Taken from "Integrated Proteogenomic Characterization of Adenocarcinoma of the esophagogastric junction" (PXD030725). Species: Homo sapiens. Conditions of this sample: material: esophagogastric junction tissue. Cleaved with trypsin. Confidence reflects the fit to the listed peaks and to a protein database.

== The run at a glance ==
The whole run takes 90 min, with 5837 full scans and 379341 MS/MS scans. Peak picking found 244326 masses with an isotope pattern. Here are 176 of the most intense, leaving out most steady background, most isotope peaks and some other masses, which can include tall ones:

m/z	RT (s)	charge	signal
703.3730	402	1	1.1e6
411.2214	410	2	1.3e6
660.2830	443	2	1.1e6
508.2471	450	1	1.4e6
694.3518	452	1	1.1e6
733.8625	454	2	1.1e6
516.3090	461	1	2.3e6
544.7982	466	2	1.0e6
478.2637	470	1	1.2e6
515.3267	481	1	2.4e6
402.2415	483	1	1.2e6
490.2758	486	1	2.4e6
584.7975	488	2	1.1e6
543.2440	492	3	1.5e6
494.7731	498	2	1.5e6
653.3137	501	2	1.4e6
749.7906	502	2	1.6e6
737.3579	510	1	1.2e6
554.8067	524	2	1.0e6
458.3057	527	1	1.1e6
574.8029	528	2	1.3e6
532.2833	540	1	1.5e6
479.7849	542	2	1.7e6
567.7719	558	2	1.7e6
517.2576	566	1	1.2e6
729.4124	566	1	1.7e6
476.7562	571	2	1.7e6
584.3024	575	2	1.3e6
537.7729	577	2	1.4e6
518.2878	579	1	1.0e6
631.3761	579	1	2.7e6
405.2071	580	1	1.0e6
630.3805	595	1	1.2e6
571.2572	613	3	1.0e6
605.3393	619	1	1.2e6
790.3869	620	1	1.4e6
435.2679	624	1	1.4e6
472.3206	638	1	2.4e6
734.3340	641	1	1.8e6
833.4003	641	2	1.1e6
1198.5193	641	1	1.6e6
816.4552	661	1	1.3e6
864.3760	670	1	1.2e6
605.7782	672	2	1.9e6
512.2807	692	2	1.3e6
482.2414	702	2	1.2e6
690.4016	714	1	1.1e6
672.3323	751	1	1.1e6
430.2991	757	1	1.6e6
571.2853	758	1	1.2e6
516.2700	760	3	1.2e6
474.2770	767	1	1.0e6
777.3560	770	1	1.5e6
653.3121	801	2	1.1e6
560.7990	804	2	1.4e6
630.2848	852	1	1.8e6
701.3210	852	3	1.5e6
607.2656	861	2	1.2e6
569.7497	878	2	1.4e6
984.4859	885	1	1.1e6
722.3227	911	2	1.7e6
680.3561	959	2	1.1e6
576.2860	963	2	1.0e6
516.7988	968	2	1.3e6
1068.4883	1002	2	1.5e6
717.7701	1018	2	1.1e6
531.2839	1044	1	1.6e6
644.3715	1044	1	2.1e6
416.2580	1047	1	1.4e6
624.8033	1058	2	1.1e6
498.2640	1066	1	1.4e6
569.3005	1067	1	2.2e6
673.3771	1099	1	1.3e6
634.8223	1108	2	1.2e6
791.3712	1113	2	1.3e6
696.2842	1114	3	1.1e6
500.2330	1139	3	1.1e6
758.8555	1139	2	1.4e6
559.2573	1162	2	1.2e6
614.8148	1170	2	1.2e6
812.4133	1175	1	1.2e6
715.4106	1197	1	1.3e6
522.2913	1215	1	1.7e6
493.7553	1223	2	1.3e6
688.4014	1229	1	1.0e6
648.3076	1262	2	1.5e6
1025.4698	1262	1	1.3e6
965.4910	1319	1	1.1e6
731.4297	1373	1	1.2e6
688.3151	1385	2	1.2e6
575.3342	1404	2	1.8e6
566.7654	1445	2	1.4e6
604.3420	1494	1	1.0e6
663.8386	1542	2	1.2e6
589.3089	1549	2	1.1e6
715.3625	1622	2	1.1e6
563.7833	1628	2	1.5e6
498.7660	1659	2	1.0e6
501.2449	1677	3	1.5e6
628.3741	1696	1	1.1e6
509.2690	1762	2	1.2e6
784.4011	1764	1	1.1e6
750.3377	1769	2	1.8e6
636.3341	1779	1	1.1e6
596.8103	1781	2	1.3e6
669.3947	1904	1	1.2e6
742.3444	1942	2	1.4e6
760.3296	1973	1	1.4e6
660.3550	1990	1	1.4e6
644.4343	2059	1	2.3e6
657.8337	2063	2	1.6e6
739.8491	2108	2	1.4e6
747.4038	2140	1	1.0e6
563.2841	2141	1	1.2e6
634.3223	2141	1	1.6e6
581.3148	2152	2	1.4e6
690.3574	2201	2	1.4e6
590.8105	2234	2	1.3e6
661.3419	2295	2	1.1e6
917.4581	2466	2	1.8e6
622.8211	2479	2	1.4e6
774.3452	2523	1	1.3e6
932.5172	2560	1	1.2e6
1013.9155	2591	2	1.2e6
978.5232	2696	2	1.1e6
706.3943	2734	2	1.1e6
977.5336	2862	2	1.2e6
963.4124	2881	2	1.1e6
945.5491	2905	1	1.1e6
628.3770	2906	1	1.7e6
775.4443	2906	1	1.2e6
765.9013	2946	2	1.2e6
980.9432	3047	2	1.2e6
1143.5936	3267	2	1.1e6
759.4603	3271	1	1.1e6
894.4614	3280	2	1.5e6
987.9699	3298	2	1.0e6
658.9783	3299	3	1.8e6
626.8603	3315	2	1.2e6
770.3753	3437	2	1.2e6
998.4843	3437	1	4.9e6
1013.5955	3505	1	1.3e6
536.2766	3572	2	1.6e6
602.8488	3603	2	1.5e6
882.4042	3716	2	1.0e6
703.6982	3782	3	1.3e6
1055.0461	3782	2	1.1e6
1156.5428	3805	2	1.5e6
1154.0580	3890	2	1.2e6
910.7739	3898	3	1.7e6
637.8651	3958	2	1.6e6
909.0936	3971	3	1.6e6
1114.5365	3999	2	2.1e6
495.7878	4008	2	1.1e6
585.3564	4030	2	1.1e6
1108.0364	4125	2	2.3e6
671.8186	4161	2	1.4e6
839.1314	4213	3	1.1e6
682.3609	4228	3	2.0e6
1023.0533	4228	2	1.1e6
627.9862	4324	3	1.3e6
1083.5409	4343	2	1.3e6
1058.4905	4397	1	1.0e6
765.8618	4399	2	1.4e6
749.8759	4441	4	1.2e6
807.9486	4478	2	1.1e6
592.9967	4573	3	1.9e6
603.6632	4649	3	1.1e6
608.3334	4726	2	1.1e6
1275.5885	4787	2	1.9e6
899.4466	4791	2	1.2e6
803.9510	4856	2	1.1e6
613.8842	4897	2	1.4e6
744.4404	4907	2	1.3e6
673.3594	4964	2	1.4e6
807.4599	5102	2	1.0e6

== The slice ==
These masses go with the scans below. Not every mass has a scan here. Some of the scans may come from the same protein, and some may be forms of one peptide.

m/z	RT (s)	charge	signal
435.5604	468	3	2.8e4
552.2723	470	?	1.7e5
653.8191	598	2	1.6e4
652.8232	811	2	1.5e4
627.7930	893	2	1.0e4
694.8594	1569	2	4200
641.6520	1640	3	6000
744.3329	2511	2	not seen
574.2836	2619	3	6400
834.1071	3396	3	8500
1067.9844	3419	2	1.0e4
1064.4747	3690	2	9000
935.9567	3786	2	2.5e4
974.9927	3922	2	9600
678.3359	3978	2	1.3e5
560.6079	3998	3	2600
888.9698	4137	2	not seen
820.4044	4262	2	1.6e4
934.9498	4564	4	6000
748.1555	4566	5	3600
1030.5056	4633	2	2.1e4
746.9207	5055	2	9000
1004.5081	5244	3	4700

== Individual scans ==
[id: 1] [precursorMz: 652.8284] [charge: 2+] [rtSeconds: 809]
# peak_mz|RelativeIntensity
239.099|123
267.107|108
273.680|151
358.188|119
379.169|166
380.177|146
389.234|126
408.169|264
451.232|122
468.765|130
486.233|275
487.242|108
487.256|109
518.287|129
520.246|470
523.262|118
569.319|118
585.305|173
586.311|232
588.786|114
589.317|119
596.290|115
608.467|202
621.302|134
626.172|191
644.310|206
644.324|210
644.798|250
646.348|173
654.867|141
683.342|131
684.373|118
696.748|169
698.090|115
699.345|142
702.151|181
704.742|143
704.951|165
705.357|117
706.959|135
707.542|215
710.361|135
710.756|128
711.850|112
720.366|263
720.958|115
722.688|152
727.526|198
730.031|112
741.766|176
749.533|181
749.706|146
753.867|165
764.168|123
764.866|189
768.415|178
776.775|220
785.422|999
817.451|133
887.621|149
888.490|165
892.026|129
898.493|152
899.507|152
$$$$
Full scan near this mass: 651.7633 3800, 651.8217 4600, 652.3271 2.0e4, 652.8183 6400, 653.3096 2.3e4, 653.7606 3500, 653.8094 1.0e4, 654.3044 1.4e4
Peptide call: GLEWVSLISWD
Assignment confidence: 35%
Other contenders: something unlisted (prob. 65%)
From: Immunoglobulin heavy variable 3-43D (IGHV3-43D, P0DP04) (or a close relative), if the peptide is right
Labelled peaks: {"785.422": "b7", "520.246": "y4", "486.233": "b4", "720.366": "y6", "644.310": "precursor-NH3²⁺", "585.305": "b5", "898.493": "b8"}

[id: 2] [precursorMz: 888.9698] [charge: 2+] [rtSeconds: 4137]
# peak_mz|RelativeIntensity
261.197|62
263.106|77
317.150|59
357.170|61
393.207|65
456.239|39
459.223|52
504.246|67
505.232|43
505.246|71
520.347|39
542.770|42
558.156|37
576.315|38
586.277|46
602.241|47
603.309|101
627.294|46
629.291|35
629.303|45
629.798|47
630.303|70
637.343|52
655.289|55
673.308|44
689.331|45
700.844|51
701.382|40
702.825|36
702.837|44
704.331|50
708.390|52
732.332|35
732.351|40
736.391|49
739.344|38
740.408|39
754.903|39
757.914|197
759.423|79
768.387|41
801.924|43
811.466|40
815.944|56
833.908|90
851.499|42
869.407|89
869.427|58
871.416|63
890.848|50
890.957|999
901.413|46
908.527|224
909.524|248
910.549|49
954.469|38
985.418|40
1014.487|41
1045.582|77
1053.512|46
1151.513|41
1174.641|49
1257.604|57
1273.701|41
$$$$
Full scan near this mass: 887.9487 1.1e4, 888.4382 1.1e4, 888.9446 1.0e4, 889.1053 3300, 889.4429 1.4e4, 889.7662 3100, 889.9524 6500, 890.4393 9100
Peptide call: FDLQVEHPYQFLLK
Assignment confidence: 99%
Other contenders: none in contention
From: Cyclin-K (CCNK, O75909)
Labelled peaks: {"909.524": "y7 M+1", "908.527": "y7", "757.914": "y12²⁺", "603.309": "b5", "869.407": "b7", "263.106": "b2", "1045.582": "y8", "504.246": "b4", "1257.604": "b10", "637.343": "y10²⁺", "1174.641": "y9", "586.277": "b5-NH3", "629.303": "b10²⁺", "702.837": "b11²⁺", "1273.701": "y10", "701.382": "y11²⁺", "732.351": "b6", "811.466": "y6", "520.347": "y4"}

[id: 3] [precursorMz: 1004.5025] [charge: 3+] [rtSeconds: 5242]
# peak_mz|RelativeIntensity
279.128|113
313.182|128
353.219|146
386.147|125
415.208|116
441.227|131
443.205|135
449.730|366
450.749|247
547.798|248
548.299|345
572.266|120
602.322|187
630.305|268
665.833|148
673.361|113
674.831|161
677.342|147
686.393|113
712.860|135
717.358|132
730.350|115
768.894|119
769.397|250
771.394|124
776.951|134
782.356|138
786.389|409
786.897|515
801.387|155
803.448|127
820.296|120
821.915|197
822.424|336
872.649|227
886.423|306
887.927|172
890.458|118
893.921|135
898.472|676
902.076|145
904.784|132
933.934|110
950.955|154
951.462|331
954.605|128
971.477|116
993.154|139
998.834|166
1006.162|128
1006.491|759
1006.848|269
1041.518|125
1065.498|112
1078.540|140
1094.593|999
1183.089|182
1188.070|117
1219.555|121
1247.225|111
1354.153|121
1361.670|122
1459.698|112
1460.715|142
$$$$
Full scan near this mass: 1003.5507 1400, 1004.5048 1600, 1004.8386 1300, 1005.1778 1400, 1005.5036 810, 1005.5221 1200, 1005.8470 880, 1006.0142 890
Peptide call: LLGSDGSPLMDM[Oxidation]LQLAEEPVPQAGQELR selected as M+1
Assignment confidence: 75%
Other contenders: LLGSDGSPLM[Oxidation]DMLQLAEEPVPQAGQELR selected as M+1 (prob. 10%); something unlisted (prob. 15%)
From: Nicotinate phosphoribosyltransferase (NAPRT, Q6XQN6)
Labelled peaks, assuming the first: {"1094.593": "y10", "898.472": "y8", "449.730": "y8²⁺", "548.299": "y10²⁺ M+1", "822.424": "b9-H2O", "630.305": "b7", "769.397": "y14²⁺ M+1", "547.798": "y10²⁺", "602.322": "y5", "353.219": "b4-H2O", "441.227": "y8-NH3²⁺", "768.894": "y14²⁺", "971.477": "b10", "673.361": "y6"}

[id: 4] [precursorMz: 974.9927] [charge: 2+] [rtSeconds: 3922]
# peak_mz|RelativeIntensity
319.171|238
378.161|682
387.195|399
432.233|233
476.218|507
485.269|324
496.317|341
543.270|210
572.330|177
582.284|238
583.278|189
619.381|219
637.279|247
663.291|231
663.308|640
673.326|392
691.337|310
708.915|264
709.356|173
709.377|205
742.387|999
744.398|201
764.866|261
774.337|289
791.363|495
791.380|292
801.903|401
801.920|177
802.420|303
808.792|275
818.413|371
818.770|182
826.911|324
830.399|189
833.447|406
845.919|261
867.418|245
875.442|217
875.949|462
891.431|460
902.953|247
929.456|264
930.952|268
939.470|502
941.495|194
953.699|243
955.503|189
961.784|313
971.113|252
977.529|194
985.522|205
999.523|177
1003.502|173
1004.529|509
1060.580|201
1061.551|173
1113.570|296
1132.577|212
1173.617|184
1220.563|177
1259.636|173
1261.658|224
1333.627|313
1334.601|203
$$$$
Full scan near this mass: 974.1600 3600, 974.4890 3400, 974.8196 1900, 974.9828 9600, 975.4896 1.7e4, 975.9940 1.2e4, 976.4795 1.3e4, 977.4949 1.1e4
Peptide call: AQFETLQQLVQHYSEK
Assignment confidence: 99%
Other contenders: none in contention
From: Isoform 2 of Tyrosine-protein kinase Fyn (FYN, P06241-2)
Labelled peaks: {"663.308": "y5", "476.218": "b4", "939.470": "y15²⁺", "791.363": "y6", "801.903": "y13²⁺", "673.326": "b6-NH3", "818.413": "b7", "1113.570": "y9-H2O", "774.337": "y6-NH3", "930.952": "y15-NH3²⁺", "319.171": "a3", "875.442": "y14²⁺", "985.522": "y8-H2O", "1003.502": "y8", "1259.636": "y10"}

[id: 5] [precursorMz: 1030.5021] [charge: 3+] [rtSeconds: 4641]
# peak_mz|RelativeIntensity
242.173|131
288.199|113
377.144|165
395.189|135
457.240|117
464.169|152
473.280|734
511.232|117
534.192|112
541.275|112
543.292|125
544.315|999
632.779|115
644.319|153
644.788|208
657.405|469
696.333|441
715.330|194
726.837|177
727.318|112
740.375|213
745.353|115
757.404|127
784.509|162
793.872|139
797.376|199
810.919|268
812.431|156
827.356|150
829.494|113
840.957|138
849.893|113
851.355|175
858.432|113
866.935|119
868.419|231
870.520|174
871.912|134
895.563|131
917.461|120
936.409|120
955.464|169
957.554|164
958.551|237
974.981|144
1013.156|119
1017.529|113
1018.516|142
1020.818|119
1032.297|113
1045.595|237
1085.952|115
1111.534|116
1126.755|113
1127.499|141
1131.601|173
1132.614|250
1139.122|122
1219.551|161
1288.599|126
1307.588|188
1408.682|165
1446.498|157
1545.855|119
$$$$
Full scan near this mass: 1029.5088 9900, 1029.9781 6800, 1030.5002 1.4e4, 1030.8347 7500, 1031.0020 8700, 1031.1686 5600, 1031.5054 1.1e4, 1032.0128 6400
Peptide call: AQGPDGGLTASTYSYLGGFDSSSNVLAGQLR
Assignment confidence: 90%
Other contenders: none in contention
From: Nicotinate phosphoribosyltransferase (NAPRT, Q6XQN6)
Labelled peaks: {"544.315": "y5", "473.280": "y4", "657.405": "y6", "696.333": "b8", "810.919": "y16²⁺", "868.419": "b10", "797.376": "b9", "870.520": "y8", "1131.601": "y11", "955.464": "b11", "377.144": "int(GGFD)", "1408.682": "y28-NH3²⁺", "957.554": "y9", "1219.551": "b13", "1288.599": "b14-H2O", "1111.534": "y21²⁺", "288.199": "y2"}

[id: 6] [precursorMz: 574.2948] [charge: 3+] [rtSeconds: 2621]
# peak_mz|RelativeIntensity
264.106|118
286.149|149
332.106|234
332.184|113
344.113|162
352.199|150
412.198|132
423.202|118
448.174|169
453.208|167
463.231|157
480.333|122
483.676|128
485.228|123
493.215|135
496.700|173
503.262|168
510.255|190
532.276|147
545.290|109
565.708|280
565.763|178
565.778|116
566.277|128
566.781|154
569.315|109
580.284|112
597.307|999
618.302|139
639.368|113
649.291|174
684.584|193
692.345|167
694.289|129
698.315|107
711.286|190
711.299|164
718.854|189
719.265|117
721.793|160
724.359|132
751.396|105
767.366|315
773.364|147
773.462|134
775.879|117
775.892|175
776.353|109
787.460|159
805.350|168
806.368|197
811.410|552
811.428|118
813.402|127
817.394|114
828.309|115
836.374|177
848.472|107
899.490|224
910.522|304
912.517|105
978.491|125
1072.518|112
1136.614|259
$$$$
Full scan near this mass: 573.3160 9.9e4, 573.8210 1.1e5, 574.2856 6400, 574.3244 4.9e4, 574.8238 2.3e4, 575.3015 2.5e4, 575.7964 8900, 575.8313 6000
Peptide call: VANDNAPEHALRPGFL
Assignment confidence: 85%
Other contenders: something unlisted (prob. 15%)
From: Ragulator complex protein LAMTOR3 (LAMTOR3, Q9UHA4)
Labelled peaks: {"811.410": "y15²⁺", "767.366": "y14-NH3²⁺", "910.522": "y8", "1136.614": "y10", "718.854": "y13²⁺", "775.892": "y14²⁺", "566.781": "b11²⁺", "773.462": "y7"}

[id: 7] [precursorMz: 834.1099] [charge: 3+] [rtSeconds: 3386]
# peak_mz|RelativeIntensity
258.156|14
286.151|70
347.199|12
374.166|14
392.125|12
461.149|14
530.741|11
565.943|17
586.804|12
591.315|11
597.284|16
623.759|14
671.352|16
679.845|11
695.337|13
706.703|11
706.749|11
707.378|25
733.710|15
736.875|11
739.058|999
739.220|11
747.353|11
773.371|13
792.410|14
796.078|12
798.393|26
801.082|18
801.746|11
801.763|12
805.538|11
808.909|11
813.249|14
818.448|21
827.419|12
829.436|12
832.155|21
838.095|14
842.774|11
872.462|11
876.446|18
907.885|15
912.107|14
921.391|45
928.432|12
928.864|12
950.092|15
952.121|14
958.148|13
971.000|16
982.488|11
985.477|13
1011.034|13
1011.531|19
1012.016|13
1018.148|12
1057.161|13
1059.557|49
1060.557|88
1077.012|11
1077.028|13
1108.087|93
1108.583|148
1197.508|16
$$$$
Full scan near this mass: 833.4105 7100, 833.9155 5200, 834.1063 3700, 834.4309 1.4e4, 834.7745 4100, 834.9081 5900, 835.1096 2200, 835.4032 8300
Peptide call: VWPPGAQEPC[Carbamidomethyl]TVRPAQVEPLLR
Assignment confidence: 60%
Other contenders: something unlisted (prob. 40%)
From: Nicotinate phosphoribosyltransferase (NAPRT, Q6XQN6), if the peptide is right
Labelled peaks: {"739.058": "y20³⁺", "1108.583": "y20²⁺ M+1", "1108.087": "y20²⁺", "286.151": "b2", "1059.557": "y19²⁺", "818.448": "y14²⁺", "1011.531": "y18²⁺ M+1", "801.082": "y21³⁺", "258.156": "a2", "1011.034": "y18²⁺", "706.703": "y19³⁺"}

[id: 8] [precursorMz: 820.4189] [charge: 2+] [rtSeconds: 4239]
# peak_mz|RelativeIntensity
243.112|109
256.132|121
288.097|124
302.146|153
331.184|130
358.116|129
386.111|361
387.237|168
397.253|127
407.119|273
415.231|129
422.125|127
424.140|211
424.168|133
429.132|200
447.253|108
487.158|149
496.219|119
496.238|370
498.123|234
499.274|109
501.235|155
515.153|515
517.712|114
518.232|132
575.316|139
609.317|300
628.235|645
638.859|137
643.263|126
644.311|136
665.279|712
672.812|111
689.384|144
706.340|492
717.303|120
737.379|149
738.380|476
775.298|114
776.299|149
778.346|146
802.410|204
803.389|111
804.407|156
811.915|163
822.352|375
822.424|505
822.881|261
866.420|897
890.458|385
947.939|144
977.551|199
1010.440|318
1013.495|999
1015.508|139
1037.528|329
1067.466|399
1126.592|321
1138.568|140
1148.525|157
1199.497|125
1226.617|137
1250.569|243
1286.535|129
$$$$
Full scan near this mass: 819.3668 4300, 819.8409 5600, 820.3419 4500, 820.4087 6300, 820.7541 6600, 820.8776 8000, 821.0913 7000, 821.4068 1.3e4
Peptide call: PGFLSTFALATDQGSK
Assignment confidence: 70%
Other contenders: something unlisted (prob. 30%)
From: Ragulator complex protein LAMTOR3 (LAMTOR3, Q9UHA4), if the peptide is right
Labelled peaks: {"706.340": "y7", "890.458": "y9", "1037.528": "y10", "802.410": "y8-NH3", "387.237": "a4", "811.915": "precursor-NH3²⁺", "302.146": "b3", "1138.568": "y11", "415.231": "b4"}

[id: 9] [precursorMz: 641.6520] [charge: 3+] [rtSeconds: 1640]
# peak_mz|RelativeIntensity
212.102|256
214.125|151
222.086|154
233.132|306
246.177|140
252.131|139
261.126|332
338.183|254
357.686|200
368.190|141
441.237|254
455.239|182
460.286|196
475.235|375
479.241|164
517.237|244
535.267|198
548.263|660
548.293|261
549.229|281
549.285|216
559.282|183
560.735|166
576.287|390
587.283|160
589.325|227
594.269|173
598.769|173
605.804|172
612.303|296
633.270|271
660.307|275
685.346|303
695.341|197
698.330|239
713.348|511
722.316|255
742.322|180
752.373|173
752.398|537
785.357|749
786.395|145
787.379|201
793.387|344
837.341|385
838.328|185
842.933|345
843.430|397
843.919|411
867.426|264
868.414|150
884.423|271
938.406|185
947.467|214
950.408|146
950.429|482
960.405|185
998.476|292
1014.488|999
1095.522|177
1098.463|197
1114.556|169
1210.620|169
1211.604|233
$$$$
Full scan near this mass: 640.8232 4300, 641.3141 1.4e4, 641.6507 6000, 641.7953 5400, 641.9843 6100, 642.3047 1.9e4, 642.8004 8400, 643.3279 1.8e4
Peptide call: THVTHHPVFDYEATLR
Assignment confidence: 99%
Other contenders: none in contention
From: HLA class I histocompatibility antigen, alpha chain G (HLA-G, P17693)
Labelled peaks: {"1014.488": "y8", "752.398": "y6", "713.348": "b6", "843.430": "y14²⁺ M+1", "576.287": "b5", "842.933": "y14²⁺", "793.387": "y13²⁺", "867.426": "y7", "548.293": "a5", "338.183": "b3", "589.325": "y5", "695.341": "b6-H2O", "460.286": "y4", "455.239": "b8²⁺", "605.804": "y10²⁺", "1210.620": "y10", "368.190": "y6-NH3²⁺"}

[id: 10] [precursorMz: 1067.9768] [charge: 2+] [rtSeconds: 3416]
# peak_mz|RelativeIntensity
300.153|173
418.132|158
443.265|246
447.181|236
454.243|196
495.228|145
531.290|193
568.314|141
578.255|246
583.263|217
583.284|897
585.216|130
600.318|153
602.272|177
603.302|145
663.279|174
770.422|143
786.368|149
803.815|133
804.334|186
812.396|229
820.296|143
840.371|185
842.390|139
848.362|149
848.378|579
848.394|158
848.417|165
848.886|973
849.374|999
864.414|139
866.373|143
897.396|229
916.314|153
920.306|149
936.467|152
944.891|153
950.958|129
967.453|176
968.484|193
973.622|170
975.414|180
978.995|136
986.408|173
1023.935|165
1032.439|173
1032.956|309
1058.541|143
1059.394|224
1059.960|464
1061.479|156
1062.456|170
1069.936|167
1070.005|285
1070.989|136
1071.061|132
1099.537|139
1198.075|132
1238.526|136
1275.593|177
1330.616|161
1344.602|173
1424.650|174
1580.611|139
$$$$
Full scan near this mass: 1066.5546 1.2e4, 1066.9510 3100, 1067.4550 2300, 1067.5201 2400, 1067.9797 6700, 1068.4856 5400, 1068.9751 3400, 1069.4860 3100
Peptide call: APWVEQEGPEYWEEETR
Assignment confidence: 90%
Other contenders: none in contention
From: HLA class I histocompatibility antigen, alpha chain G (HLA-G, P17693)
Labelled peaks: {"849.374": "y6", "583.284": "b5", "447.181": "int(GPEY)", "897.396": "b8", "454.243": "b4", "840.371": "b7", "975.414": "y15-NH3²⁺", "663.279": "y5", "1032.439": "y16²⁺", "1023.935": "y16-NH3²⁺", "1238.526": "y9"}

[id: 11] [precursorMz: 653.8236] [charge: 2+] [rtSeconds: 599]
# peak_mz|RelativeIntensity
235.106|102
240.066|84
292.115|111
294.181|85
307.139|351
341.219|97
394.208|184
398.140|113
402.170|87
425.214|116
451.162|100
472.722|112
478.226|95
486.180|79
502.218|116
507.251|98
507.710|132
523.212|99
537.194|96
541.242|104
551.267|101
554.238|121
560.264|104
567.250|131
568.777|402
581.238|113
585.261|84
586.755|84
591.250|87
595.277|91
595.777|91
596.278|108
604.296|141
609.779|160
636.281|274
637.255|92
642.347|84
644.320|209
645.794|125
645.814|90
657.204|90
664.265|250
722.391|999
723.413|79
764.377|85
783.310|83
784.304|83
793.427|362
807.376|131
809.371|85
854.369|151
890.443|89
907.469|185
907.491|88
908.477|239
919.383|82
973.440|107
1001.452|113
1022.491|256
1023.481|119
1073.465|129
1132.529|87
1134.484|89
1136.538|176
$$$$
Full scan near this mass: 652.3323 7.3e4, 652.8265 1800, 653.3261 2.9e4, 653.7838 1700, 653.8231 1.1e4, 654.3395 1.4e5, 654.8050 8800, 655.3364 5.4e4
Against scan 6, the neutral mass is about 414.23 Da lighter. Shifted by that mass, divided by the ion's charge: scan 6's y10 to 722.391 (y6 here), y14²⁺ to 568.777 (y10²⁺ here), y15²⁺ to 604.296 (y11²⁺ here).
Peptide call: VANDNAPEHALR
Assignment confidence: 99%
Other contenders: none in contention
From: Ragulator complex protein LAMTOR3 (LAMTOR3, Q9UHA4)
Labelled peaks: {"722.391": "y6", "568.777": "y10²⁺", "793.427": "y7", "1022.491": "y9", "907.469": "y8", "1136.538": "y10", "604.296": "y11²⁺", "567.250": "b6-H2O", "1001.452": "b10-H2O", "596.278": "y11-NH3²⁺ M+1", "560.264": "y10-NH3²⁺", "595.277": "y11-H2O²⁺", "595.777": "y11-NH3²⁺", "890.443": "y8-NH3", "1132.529": "b11", "585.261": "b6"}

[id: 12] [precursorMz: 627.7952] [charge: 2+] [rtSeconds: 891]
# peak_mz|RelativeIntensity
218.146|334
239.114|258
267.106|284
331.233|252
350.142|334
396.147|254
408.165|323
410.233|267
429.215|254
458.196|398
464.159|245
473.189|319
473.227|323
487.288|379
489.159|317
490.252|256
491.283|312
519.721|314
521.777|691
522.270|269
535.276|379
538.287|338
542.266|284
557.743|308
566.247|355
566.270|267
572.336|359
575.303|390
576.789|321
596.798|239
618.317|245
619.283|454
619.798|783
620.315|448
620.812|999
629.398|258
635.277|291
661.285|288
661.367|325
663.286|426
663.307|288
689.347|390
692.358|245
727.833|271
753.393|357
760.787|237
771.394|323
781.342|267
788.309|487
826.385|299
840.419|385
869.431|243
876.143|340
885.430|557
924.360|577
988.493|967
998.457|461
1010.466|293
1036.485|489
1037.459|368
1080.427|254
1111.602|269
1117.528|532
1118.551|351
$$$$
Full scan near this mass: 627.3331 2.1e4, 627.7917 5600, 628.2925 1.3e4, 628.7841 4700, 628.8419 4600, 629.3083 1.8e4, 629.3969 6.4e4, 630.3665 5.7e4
Peptide call: HEEGLNEDLAK
Assignment confidence: 99%
Other contenders: none in contention
From: SNF-related serine/threonine-protein kinase (SNRK, Q9NRH2)
Labelled peaks: {"988.493": "y9", "924.360": "b8", "1117.528": "y10", "619.283": "precursor-NH3²⁺", "663.286": "b6-NH3", "575.303": "y5", "689.347": "y6", "1037.459": "b9", "566.247": "b5", "218.146": "y2", "267.106": "b2", "239.114": "a2", "396.147": "b3", "331.233": "y3"}

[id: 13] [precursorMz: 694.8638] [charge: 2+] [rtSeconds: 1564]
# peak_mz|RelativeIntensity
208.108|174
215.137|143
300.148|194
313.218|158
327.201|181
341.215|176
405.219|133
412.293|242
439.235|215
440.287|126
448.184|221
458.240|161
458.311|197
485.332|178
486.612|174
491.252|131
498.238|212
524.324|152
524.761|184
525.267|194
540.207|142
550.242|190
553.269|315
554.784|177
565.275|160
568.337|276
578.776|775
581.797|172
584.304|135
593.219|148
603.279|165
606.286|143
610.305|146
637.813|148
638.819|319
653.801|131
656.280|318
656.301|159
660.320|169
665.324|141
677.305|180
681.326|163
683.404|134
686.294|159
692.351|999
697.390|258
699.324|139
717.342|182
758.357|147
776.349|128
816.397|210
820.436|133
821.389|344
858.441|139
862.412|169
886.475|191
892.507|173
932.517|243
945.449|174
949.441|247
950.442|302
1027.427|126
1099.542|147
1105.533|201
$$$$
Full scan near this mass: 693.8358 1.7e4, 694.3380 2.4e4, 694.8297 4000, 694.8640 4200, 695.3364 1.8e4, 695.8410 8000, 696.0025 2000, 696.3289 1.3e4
Peptide call: LGLGVQEPHPGER
Assignment confidence: 99%
Other contenders: none in contention
From: Nicotinate phosphoribosyltransferase (NAPRT, Q6XQN6)
Labelled peaks: {"692.351": "y6", "821.389": "y7", "553.269": "y10²⁺", "568.337": "b6", "697.390": "b7", "949.441": "y8", "412.293": "a5", "1105.533": "y10", "525.267": "y9²⁺ M+1", "524.761": "y9²⁺", "327.201": "int(GLGV)", "341.215": "b4", "458.240": "y4", "440.287": "b5"}

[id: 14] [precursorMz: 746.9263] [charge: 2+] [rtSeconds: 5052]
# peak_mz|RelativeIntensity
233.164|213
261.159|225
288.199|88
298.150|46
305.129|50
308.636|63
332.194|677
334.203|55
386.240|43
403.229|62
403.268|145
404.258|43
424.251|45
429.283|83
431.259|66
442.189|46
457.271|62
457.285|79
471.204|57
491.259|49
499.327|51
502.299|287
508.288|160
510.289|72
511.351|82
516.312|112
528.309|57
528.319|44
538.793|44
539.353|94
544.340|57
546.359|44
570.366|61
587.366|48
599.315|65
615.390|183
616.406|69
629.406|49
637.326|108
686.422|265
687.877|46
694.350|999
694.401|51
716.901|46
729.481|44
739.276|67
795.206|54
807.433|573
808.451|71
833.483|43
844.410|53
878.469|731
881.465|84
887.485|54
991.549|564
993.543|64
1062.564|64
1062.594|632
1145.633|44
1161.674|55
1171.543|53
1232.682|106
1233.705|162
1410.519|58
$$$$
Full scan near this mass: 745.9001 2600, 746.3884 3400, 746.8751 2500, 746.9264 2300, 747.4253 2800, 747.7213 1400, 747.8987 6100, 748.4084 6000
Peptide call: FLAVALALGELGYR
Assignment confidence: 99%
Other contenders: none in contention
From: Nicotinate phosphoribosyltransferase (NAPRT, Q6XQN6)
Labelled peaks: {"694.350": "y6", "878.469": "y8", "332.194": "b3", "1062.594": "y10", "807.433": "y7", "991.549": "y9", "502.299": "b5", "686.422": "b7", "261.159": "b2", "233.164": "a2", "615.390": "b6", "508.288": "y4", "403.268": "a4", "637.326": "y5", "1232.682": "y12", "431.259": "b4", "1161.674": "y11", "491.259": "y4-NH3"}

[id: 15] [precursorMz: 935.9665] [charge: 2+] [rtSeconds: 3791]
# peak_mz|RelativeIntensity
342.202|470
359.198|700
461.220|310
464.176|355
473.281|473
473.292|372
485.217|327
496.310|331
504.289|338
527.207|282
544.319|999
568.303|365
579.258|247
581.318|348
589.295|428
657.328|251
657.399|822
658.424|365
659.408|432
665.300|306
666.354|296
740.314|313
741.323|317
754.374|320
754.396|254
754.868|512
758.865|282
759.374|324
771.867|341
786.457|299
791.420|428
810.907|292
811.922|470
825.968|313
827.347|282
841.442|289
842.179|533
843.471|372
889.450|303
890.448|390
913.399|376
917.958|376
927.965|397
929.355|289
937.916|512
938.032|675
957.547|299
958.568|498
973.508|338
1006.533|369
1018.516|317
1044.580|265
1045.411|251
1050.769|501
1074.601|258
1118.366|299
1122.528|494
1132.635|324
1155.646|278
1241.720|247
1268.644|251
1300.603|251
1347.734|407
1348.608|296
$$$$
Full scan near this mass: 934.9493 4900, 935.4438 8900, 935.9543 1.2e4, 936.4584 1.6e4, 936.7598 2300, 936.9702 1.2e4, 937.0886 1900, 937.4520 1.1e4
Against scan 5, the neutral mass is about 1218.57 Da lighter. The peaks in common include that scan's y4, y5, y6, y9 and y16²⁺.
Peptide call: SYLGGFDSSSNVLAGQLR
Assignment confidence: 90%
Other contenders: none in contention
From: Nicotinate phosphoribosyltransferase (NAPRT, Q6XQN6)
Labelled peaks: {"544.319": "y5", "657.399": "y6", "473.281": "y4", "754.374": "y15²⁺", "740.314": "b7", "957.547": "y9", "810.907": "y16²⁺", "827.347": "b8", "1044.580": "y10"}

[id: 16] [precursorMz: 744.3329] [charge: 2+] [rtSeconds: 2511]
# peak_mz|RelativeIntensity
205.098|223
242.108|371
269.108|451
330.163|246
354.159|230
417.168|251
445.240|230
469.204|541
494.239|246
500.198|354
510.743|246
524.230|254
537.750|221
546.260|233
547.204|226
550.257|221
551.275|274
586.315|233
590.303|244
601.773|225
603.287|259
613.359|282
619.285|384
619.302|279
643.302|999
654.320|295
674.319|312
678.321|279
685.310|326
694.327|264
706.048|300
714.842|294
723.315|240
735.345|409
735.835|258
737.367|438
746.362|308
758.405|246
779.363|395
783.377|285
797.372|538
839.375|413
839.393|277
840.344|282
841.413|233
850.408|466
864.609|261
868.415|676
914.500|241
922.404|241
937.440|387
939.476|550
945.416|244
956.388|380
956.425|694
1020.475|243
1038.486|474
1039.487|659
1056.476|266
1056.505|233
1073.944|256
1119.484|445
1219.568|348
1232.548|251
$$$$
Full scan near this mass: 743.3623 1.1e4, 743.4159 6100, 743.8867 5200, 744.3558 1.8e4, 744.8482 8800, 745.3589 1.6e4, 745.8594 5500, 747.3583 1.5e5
Relative to scan 5, the neutral mass is about 1601.83 Da lighter. Shared peaks include scan 5's b9, b10 and b13.
Peptide call: AQGPDGGLTASTYSY
Assignment confidence: 85%
Other contenders: something unlisted (prob. 15%)
From: Nicotinate phosphoribosyltransferase (NAPRT, Q6XQN6)
Labelled peaks: {"868.415": "b10", "1039.487": "b12-NH3", "469.204": "b5", "797.372": "b9", "1038.486": "b12-H2O", "850.408": "b10-H2O", "269.108": "y2", "735.345": "precursor-H2O²⁺", "779.363": "b9-H2O", "937.440": "b11-H2O", "1219.568": "b13", "678.321": "b8-H2O", "735.835": "precursor-NH3²⁺", "1056.505": "b12"}

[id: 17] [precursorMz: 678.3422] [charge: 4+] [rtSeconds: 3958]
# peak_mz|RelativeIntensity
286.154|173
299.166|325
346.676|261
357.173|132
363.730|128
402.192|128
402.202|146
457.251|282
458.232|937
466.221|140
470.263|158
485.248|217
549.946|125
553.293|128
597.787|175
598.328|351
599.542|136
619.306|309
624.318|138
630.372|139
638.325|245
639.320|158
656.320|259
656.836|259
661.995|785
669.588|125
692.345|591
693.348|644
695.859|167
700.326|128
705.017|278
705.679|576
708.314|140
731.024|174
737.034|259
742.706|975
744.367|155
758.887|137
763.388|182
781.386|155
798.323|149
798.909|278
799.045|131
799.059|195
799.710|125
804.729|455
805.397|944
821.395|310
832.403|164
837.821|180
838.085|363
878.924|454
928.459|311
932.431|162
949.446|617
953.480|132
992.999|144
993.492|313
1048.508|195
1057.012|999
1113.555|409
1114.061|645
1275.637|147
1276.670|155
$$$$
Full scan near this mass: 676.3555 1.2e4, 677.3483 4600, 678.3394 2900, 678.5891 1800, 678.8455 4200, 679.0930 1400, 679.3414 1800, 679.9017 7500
Relative to scan 13, the neutral mass is about 1321.63 Da heavier. Shared peaks include scan 13's y4, y6, y7 and y8.
Peptide call: AQVWLEQVC[Carbamidomethyl]AHLGLGVQEPHPGER
Assignment confidence: 99%
Other contenders: none in contention
From: Nicotinate phosphoribosyltransferase (NAPRT, Q6XQN6)
Labelled peaks: {"1057.012": "y19²⁺", "742.706": "y20³⁺", "458.232": "y4", "661.995": "y18³⁺", "1114.061": "y20²⁺ M+1", "949.446": "y8", "692.345": "y6", "804.729": "y21³⁺", "878.924": "y16²⁺", "1113.555": "y20²⁺", "598.328": "b5", "299.166": "b3", "928.459": "y17²⁺", "821.395": "y7", "619.306": "y17³⁺", "457.251": "a4", "705.017": "y19³⁺", "798.909": "y15²⁺", "346.676": "y6²⁺", "638.325": "y12²⁺", "485.248": "b4", "1048.508": "y9", "763.388": "y14²⁺", "286.154": "y2-H2O", "932.431": "y8-NH3", "1275.637": "y12", "466.221": "y8-H2O²⁺", "357.173": "int(EQV)", "402.192": "y7-H2O²⁺"}

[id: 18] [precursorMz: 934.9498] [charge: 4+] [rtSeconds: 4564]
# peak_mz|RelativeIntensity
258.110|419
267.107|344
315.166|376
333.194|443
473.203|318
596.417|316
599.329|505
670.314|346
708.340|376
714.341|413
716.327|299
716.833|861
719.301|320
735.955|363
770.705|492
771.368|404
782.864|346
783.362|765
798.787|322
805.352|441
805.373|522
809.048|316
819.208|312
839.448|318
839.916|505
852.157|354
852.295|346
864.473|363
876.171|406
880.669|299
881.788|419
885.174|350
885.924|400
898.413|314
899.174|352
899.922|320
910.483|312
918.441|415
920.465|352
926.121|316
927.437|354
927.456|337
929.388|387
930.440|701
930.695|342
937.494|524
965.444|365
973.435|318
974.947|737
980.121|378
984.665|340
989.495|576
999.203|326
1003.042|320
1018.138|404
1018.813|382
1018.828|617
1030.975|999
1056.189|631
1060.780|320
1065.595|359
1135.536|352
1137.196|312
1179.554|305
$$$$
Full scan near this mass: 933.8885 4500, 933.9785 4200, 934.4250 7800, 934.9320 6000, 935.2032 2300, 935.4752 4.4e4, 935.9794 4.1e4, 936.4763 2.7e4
Peptide call: SINEEIHTQFLDHLLTGIEDIC[Carbamidomethyl]GHYGHHHWK
Assignment confidence: 60%
Other contenders: something unlisted (prob. 40%)
From: Sodium/hydrogen exchanger 1 (SLC9A1, P19634), if the peptide is right
Labelled peaks: {"930.440": "precursor-H2O⁴⁺", "805.373": "b7-H2O", "770.705": "y19³⁺", "333.194": "y2", "714.341": "b12²⁺", "315.166": "b3", "1135.536": "b29³⁺", "782.864": "b13²⁺", "930.695": "precursor-NH3⁴⁺", "809.048": "y20³⁺", "1179.554": "y29³⁺", "716.327": "y11²⁺"}

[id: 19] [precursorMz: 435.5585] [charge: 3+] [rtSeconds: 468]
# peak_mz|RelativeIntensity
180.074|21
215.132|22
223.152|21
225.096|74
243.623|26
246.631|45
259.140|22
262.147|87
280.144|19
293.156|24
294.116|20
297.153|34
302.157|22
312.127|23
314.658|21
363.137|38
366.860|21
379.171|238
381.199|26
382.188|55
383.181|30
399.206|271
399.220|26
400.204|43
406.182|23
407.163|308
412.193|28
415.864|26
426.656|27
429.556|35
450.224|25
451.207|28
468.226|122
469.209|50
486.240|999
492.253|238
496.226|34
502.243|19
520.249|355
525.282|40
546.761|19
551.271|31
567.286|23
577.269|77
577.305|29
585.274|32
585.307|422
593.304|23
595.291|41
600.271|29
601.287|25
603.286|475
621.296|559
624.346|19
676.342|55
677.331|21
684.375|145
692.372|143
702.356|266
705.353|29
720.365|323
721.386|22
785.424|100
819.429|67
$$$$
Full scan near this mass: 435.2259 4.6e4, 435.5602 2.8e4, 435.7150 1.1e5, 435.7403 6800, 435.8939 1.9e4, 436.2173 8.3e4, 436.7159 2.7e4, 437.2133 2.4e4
Peptide call: GLEWVSLISWD
Assignment confidence: 55%
Other contenders: something unlisted (prob. 45%)
From: Immunoglobulin heavy variable 3-43D (IGHV3-43D, P0DP04) (or a close relative), if the peptide is right
Labelled peaks: {"486.240": "b4", "585.307": "b5", "520.249": "y4", "720.365": "y6", "407.163": "y3", "702.356": "y6-H2O", "468.226": "b4-H2O", "785.424": "b7", "819.429": "y7", "429.556": "precursor-H2O³⁺", "567.286": "b5-H2O", "502.243": "y4-H2O"}

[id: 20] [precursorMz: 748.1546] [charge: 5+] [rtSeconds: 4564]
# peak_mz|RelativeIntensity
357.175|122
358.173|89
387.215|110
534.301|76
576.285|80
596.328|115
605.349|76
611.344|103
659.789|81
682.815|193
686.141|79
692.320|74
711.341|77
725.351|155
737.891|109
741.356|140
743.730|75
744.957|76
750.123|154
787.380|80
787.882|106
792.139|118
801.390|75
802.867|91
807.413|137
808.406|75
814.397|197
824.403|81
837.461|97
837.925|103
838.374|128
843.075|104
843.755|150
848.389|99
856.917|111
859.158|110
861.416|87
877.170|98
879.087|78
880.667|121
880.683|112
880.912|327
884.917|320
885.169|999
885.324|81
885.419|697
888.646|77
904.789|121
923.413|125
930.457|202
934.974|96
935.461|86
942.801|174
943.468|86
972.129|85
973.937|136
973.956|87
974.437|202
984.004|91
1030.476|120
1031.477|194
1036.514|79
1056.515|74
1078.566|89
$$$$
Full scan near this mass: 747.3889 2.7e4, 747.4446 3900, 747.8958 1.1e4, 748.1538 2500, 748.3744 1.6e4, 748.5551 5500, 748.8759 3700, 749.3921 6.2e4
Peptide call: SINEEIHTQFLDHLLTGIEDIC[Carbamidomethyl]GHYGHHHWK
Assignment confidence: 60%
Other contenders: something unlisted (prob. 40%)
From: Sodium/hydrogen exchanger 1 (SLC9A1, P19634), if the peptide is right
Labelled peaks: {"974.437": "y16²⁺ M+1", "973.937": "y16²⁺", "923.413": "y15²⁺", "1030.476": "y17²⁺", "972.129": "y24³⁺", "659.789": "y10²⁺", "801.390": "y6"}

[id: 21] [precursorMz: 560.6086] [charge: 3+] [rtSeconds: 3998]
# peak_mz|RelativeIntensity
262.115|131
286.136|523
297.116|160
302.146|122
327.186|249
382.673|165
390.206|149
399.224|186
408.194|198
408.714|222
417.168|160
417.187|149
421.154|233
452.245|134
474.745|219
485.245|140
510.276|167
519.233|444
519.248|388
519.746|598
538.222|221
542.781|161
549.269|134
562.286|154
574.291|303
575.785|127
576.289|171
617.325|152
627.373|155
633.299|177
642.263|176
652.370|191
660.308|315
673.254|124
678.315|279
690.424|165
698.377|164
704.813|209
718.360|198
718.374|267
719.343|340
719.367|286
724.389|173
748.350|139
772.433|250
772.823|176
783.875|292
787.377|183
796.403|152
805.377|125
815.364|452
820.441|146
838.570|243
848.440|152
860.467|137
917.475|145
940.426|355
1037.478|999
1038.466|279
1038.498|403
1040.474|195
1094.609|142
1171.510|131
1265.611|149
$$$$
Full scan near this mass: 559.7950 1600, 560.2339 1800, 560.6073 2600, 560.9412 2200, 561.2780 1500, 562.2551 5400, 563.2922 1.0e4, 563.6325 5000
Peptide call: LPGFDSC[Carbamidomethyl]GKTEIAER
Assignment confidence: 90%
Other contenders: none in contention
From: Factor VII-activating protease (HABP2, Q14520)
Labelled peaks: {"783.875": "y14²⁺", "718.374": "y6", "633.299": "y11²⁺", "576.289": "y10²⁺ M+1", "617.325": "y5", "452.245": "y8²⁺", "575.785": "y10²⁺"}

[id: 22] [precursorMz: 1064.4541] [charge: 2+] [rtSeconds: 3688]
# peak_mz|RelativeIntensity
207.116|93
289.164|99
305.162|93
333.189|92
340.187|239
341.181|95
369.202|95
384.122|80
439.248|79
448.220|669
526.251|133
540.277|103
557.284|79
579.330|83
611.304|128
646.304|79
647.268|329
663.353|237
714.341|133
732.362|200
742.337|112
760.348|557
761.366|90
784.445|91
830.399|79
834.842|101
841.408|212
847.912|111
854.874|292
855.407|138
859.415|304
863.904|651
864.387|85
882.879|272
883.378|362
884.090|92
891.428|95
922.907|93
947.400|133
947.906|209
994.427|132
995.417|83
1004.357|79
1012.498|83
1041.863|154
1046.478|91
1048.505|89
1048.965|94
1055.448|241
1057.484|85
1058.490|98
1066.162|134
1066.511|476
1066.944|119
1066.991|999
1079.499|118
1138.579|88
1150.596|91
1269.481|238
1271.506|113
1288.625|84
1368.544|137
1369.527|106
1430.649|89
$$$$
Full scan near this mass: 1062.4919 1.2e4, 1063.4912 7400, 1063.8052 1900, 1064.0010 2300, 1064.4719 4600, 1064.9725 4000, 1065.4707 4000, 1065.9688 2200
Peptide call: SFEGPEIVDC[Carbamidomethyl]DGC[Carbamidomethyl]TIDWK
Assignment confidence: 90%
Other contenders: none in contention
From: Nucleosome assembly protein 1-like 4 (NAP1L4, Q99733)
Labelled peaks: {"448.220": "y3", "760.348": "b7", "883.378": "y15²⁺ M+1", "647.268": "b6", "859.415": "b8", "882.879": "y15²⁺", "1055.448": "precursor-H2O²⁺", "340.187": "int(PEI)", "1269.481": "y10", "841.408": "b8-H2O", "947.906": "y16²⁺ M+1", "1368.544": "y11", "947.400": "y16²⁺", "994.427": "y8", "742.337": "b7-H2O", "333.189": "y2"}

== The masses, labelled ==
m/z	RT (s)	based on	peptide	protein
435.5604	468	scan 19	GLEWVSLISWD (uncertain)	IGHV3-43D (or a close relative), if the peptide is right
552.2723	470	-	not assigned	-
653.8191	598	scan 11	VANDNAPEHALR	LAMTOR3
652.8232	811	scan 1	GLEWVSLISWD (only a guess)	IGHV3-43D (or a close relative), if the peptide is right
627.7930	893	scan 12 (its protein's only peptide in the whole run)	HEEGLNEDLAK	SNRK (rests on one peptide)
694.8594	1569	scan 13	LGLGVQEPHPGER	NAPRT
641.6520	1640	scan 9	THVTHHPVFDYEATLR	HLA-G
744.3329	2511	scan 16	AQGPDGGLTASTYSY	NAPRT
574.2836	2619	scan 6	VANDNAPEHALRPGFL	LAMTOR3
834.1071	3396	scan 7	VWPPGAQEPC[Carbamidomethyl]TVRPAQVEPLLR (uncertain)	NAPRT, if the peptide is right
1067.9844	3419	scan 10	APWVEQEGPEYWEEETR	HLA-G
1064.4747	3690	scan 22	SFEGPEIVDC[Carbamidomethyl]DGC[Carbamidomethyl]TIDWK	NAP1L4
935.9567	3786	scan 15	SYLGGFDSSSNVLAGQLR	NAPRT
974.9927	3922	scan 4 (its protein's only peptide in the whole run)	AQFETLQQLVQHYSEK	FYN (rests on one peptide)
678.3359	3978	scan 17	AQVWLEQVC[Carbamidomethyl]AHLGLGVQEPHPGER	NAPRT
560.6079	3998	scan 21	LPGFDSC[Carbamidomethyl]GKTEIAER	HABP2
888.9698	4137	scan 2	FDLQVEHPYQFLLK	CCNK
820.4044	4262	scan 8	PGFLSTFALATDQGSK (uncertain)	LAMTOR3, if the peptide is right
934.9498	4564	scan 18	SINEEIHTQFLDHLLTGIEDIC[Carbamidomethyl]GHYGHHHWK (uncertain)	SLC9A1, if the peptide is right
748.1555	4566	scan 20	SINEEIHTQFLDHLLTGIEDIC[Carbamidomethyl]GHYGHHHWK (uncertain)	SLC9A1, if the peptide is right
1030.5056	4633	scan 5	AQGPDGGLTASTYSYLGGFDSSSNVLAGQLR	NAPRT
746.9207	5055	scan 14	FLAVALALGELGYR	NAPRT
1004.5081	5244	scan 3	LLGSDGSPLMDM[Oxidation]LQLAEEPVPQAGQELR selected as M+1 (site uncertain)	NAPRT

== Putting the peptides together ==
- Scans 3, 5, 13, 14, 15, 16 and 17: 7 peptides of Nicotinate phosphoribosyltransferase (NAPRT, Q6XQN6). These scans cover residues 173-203, 246-269, 300-313 and 426-453 of its 538 residues. Scan 7 may belong here too.
- Scans 6 and 11: 2 peptides of Ragulator complex protein LAMTOR3 (LAMTOR3, Q9UHA4). These scans cover residues 35-50 of its 124 residues. Scan 8 may belong here too.
- Scans 9 and 10: 2 peptides of HLA class I histocompatibility antigen, alpha chain G (HLA-G, P17693). These scans cover residues 73-89 and 211-226 of its 338 residues.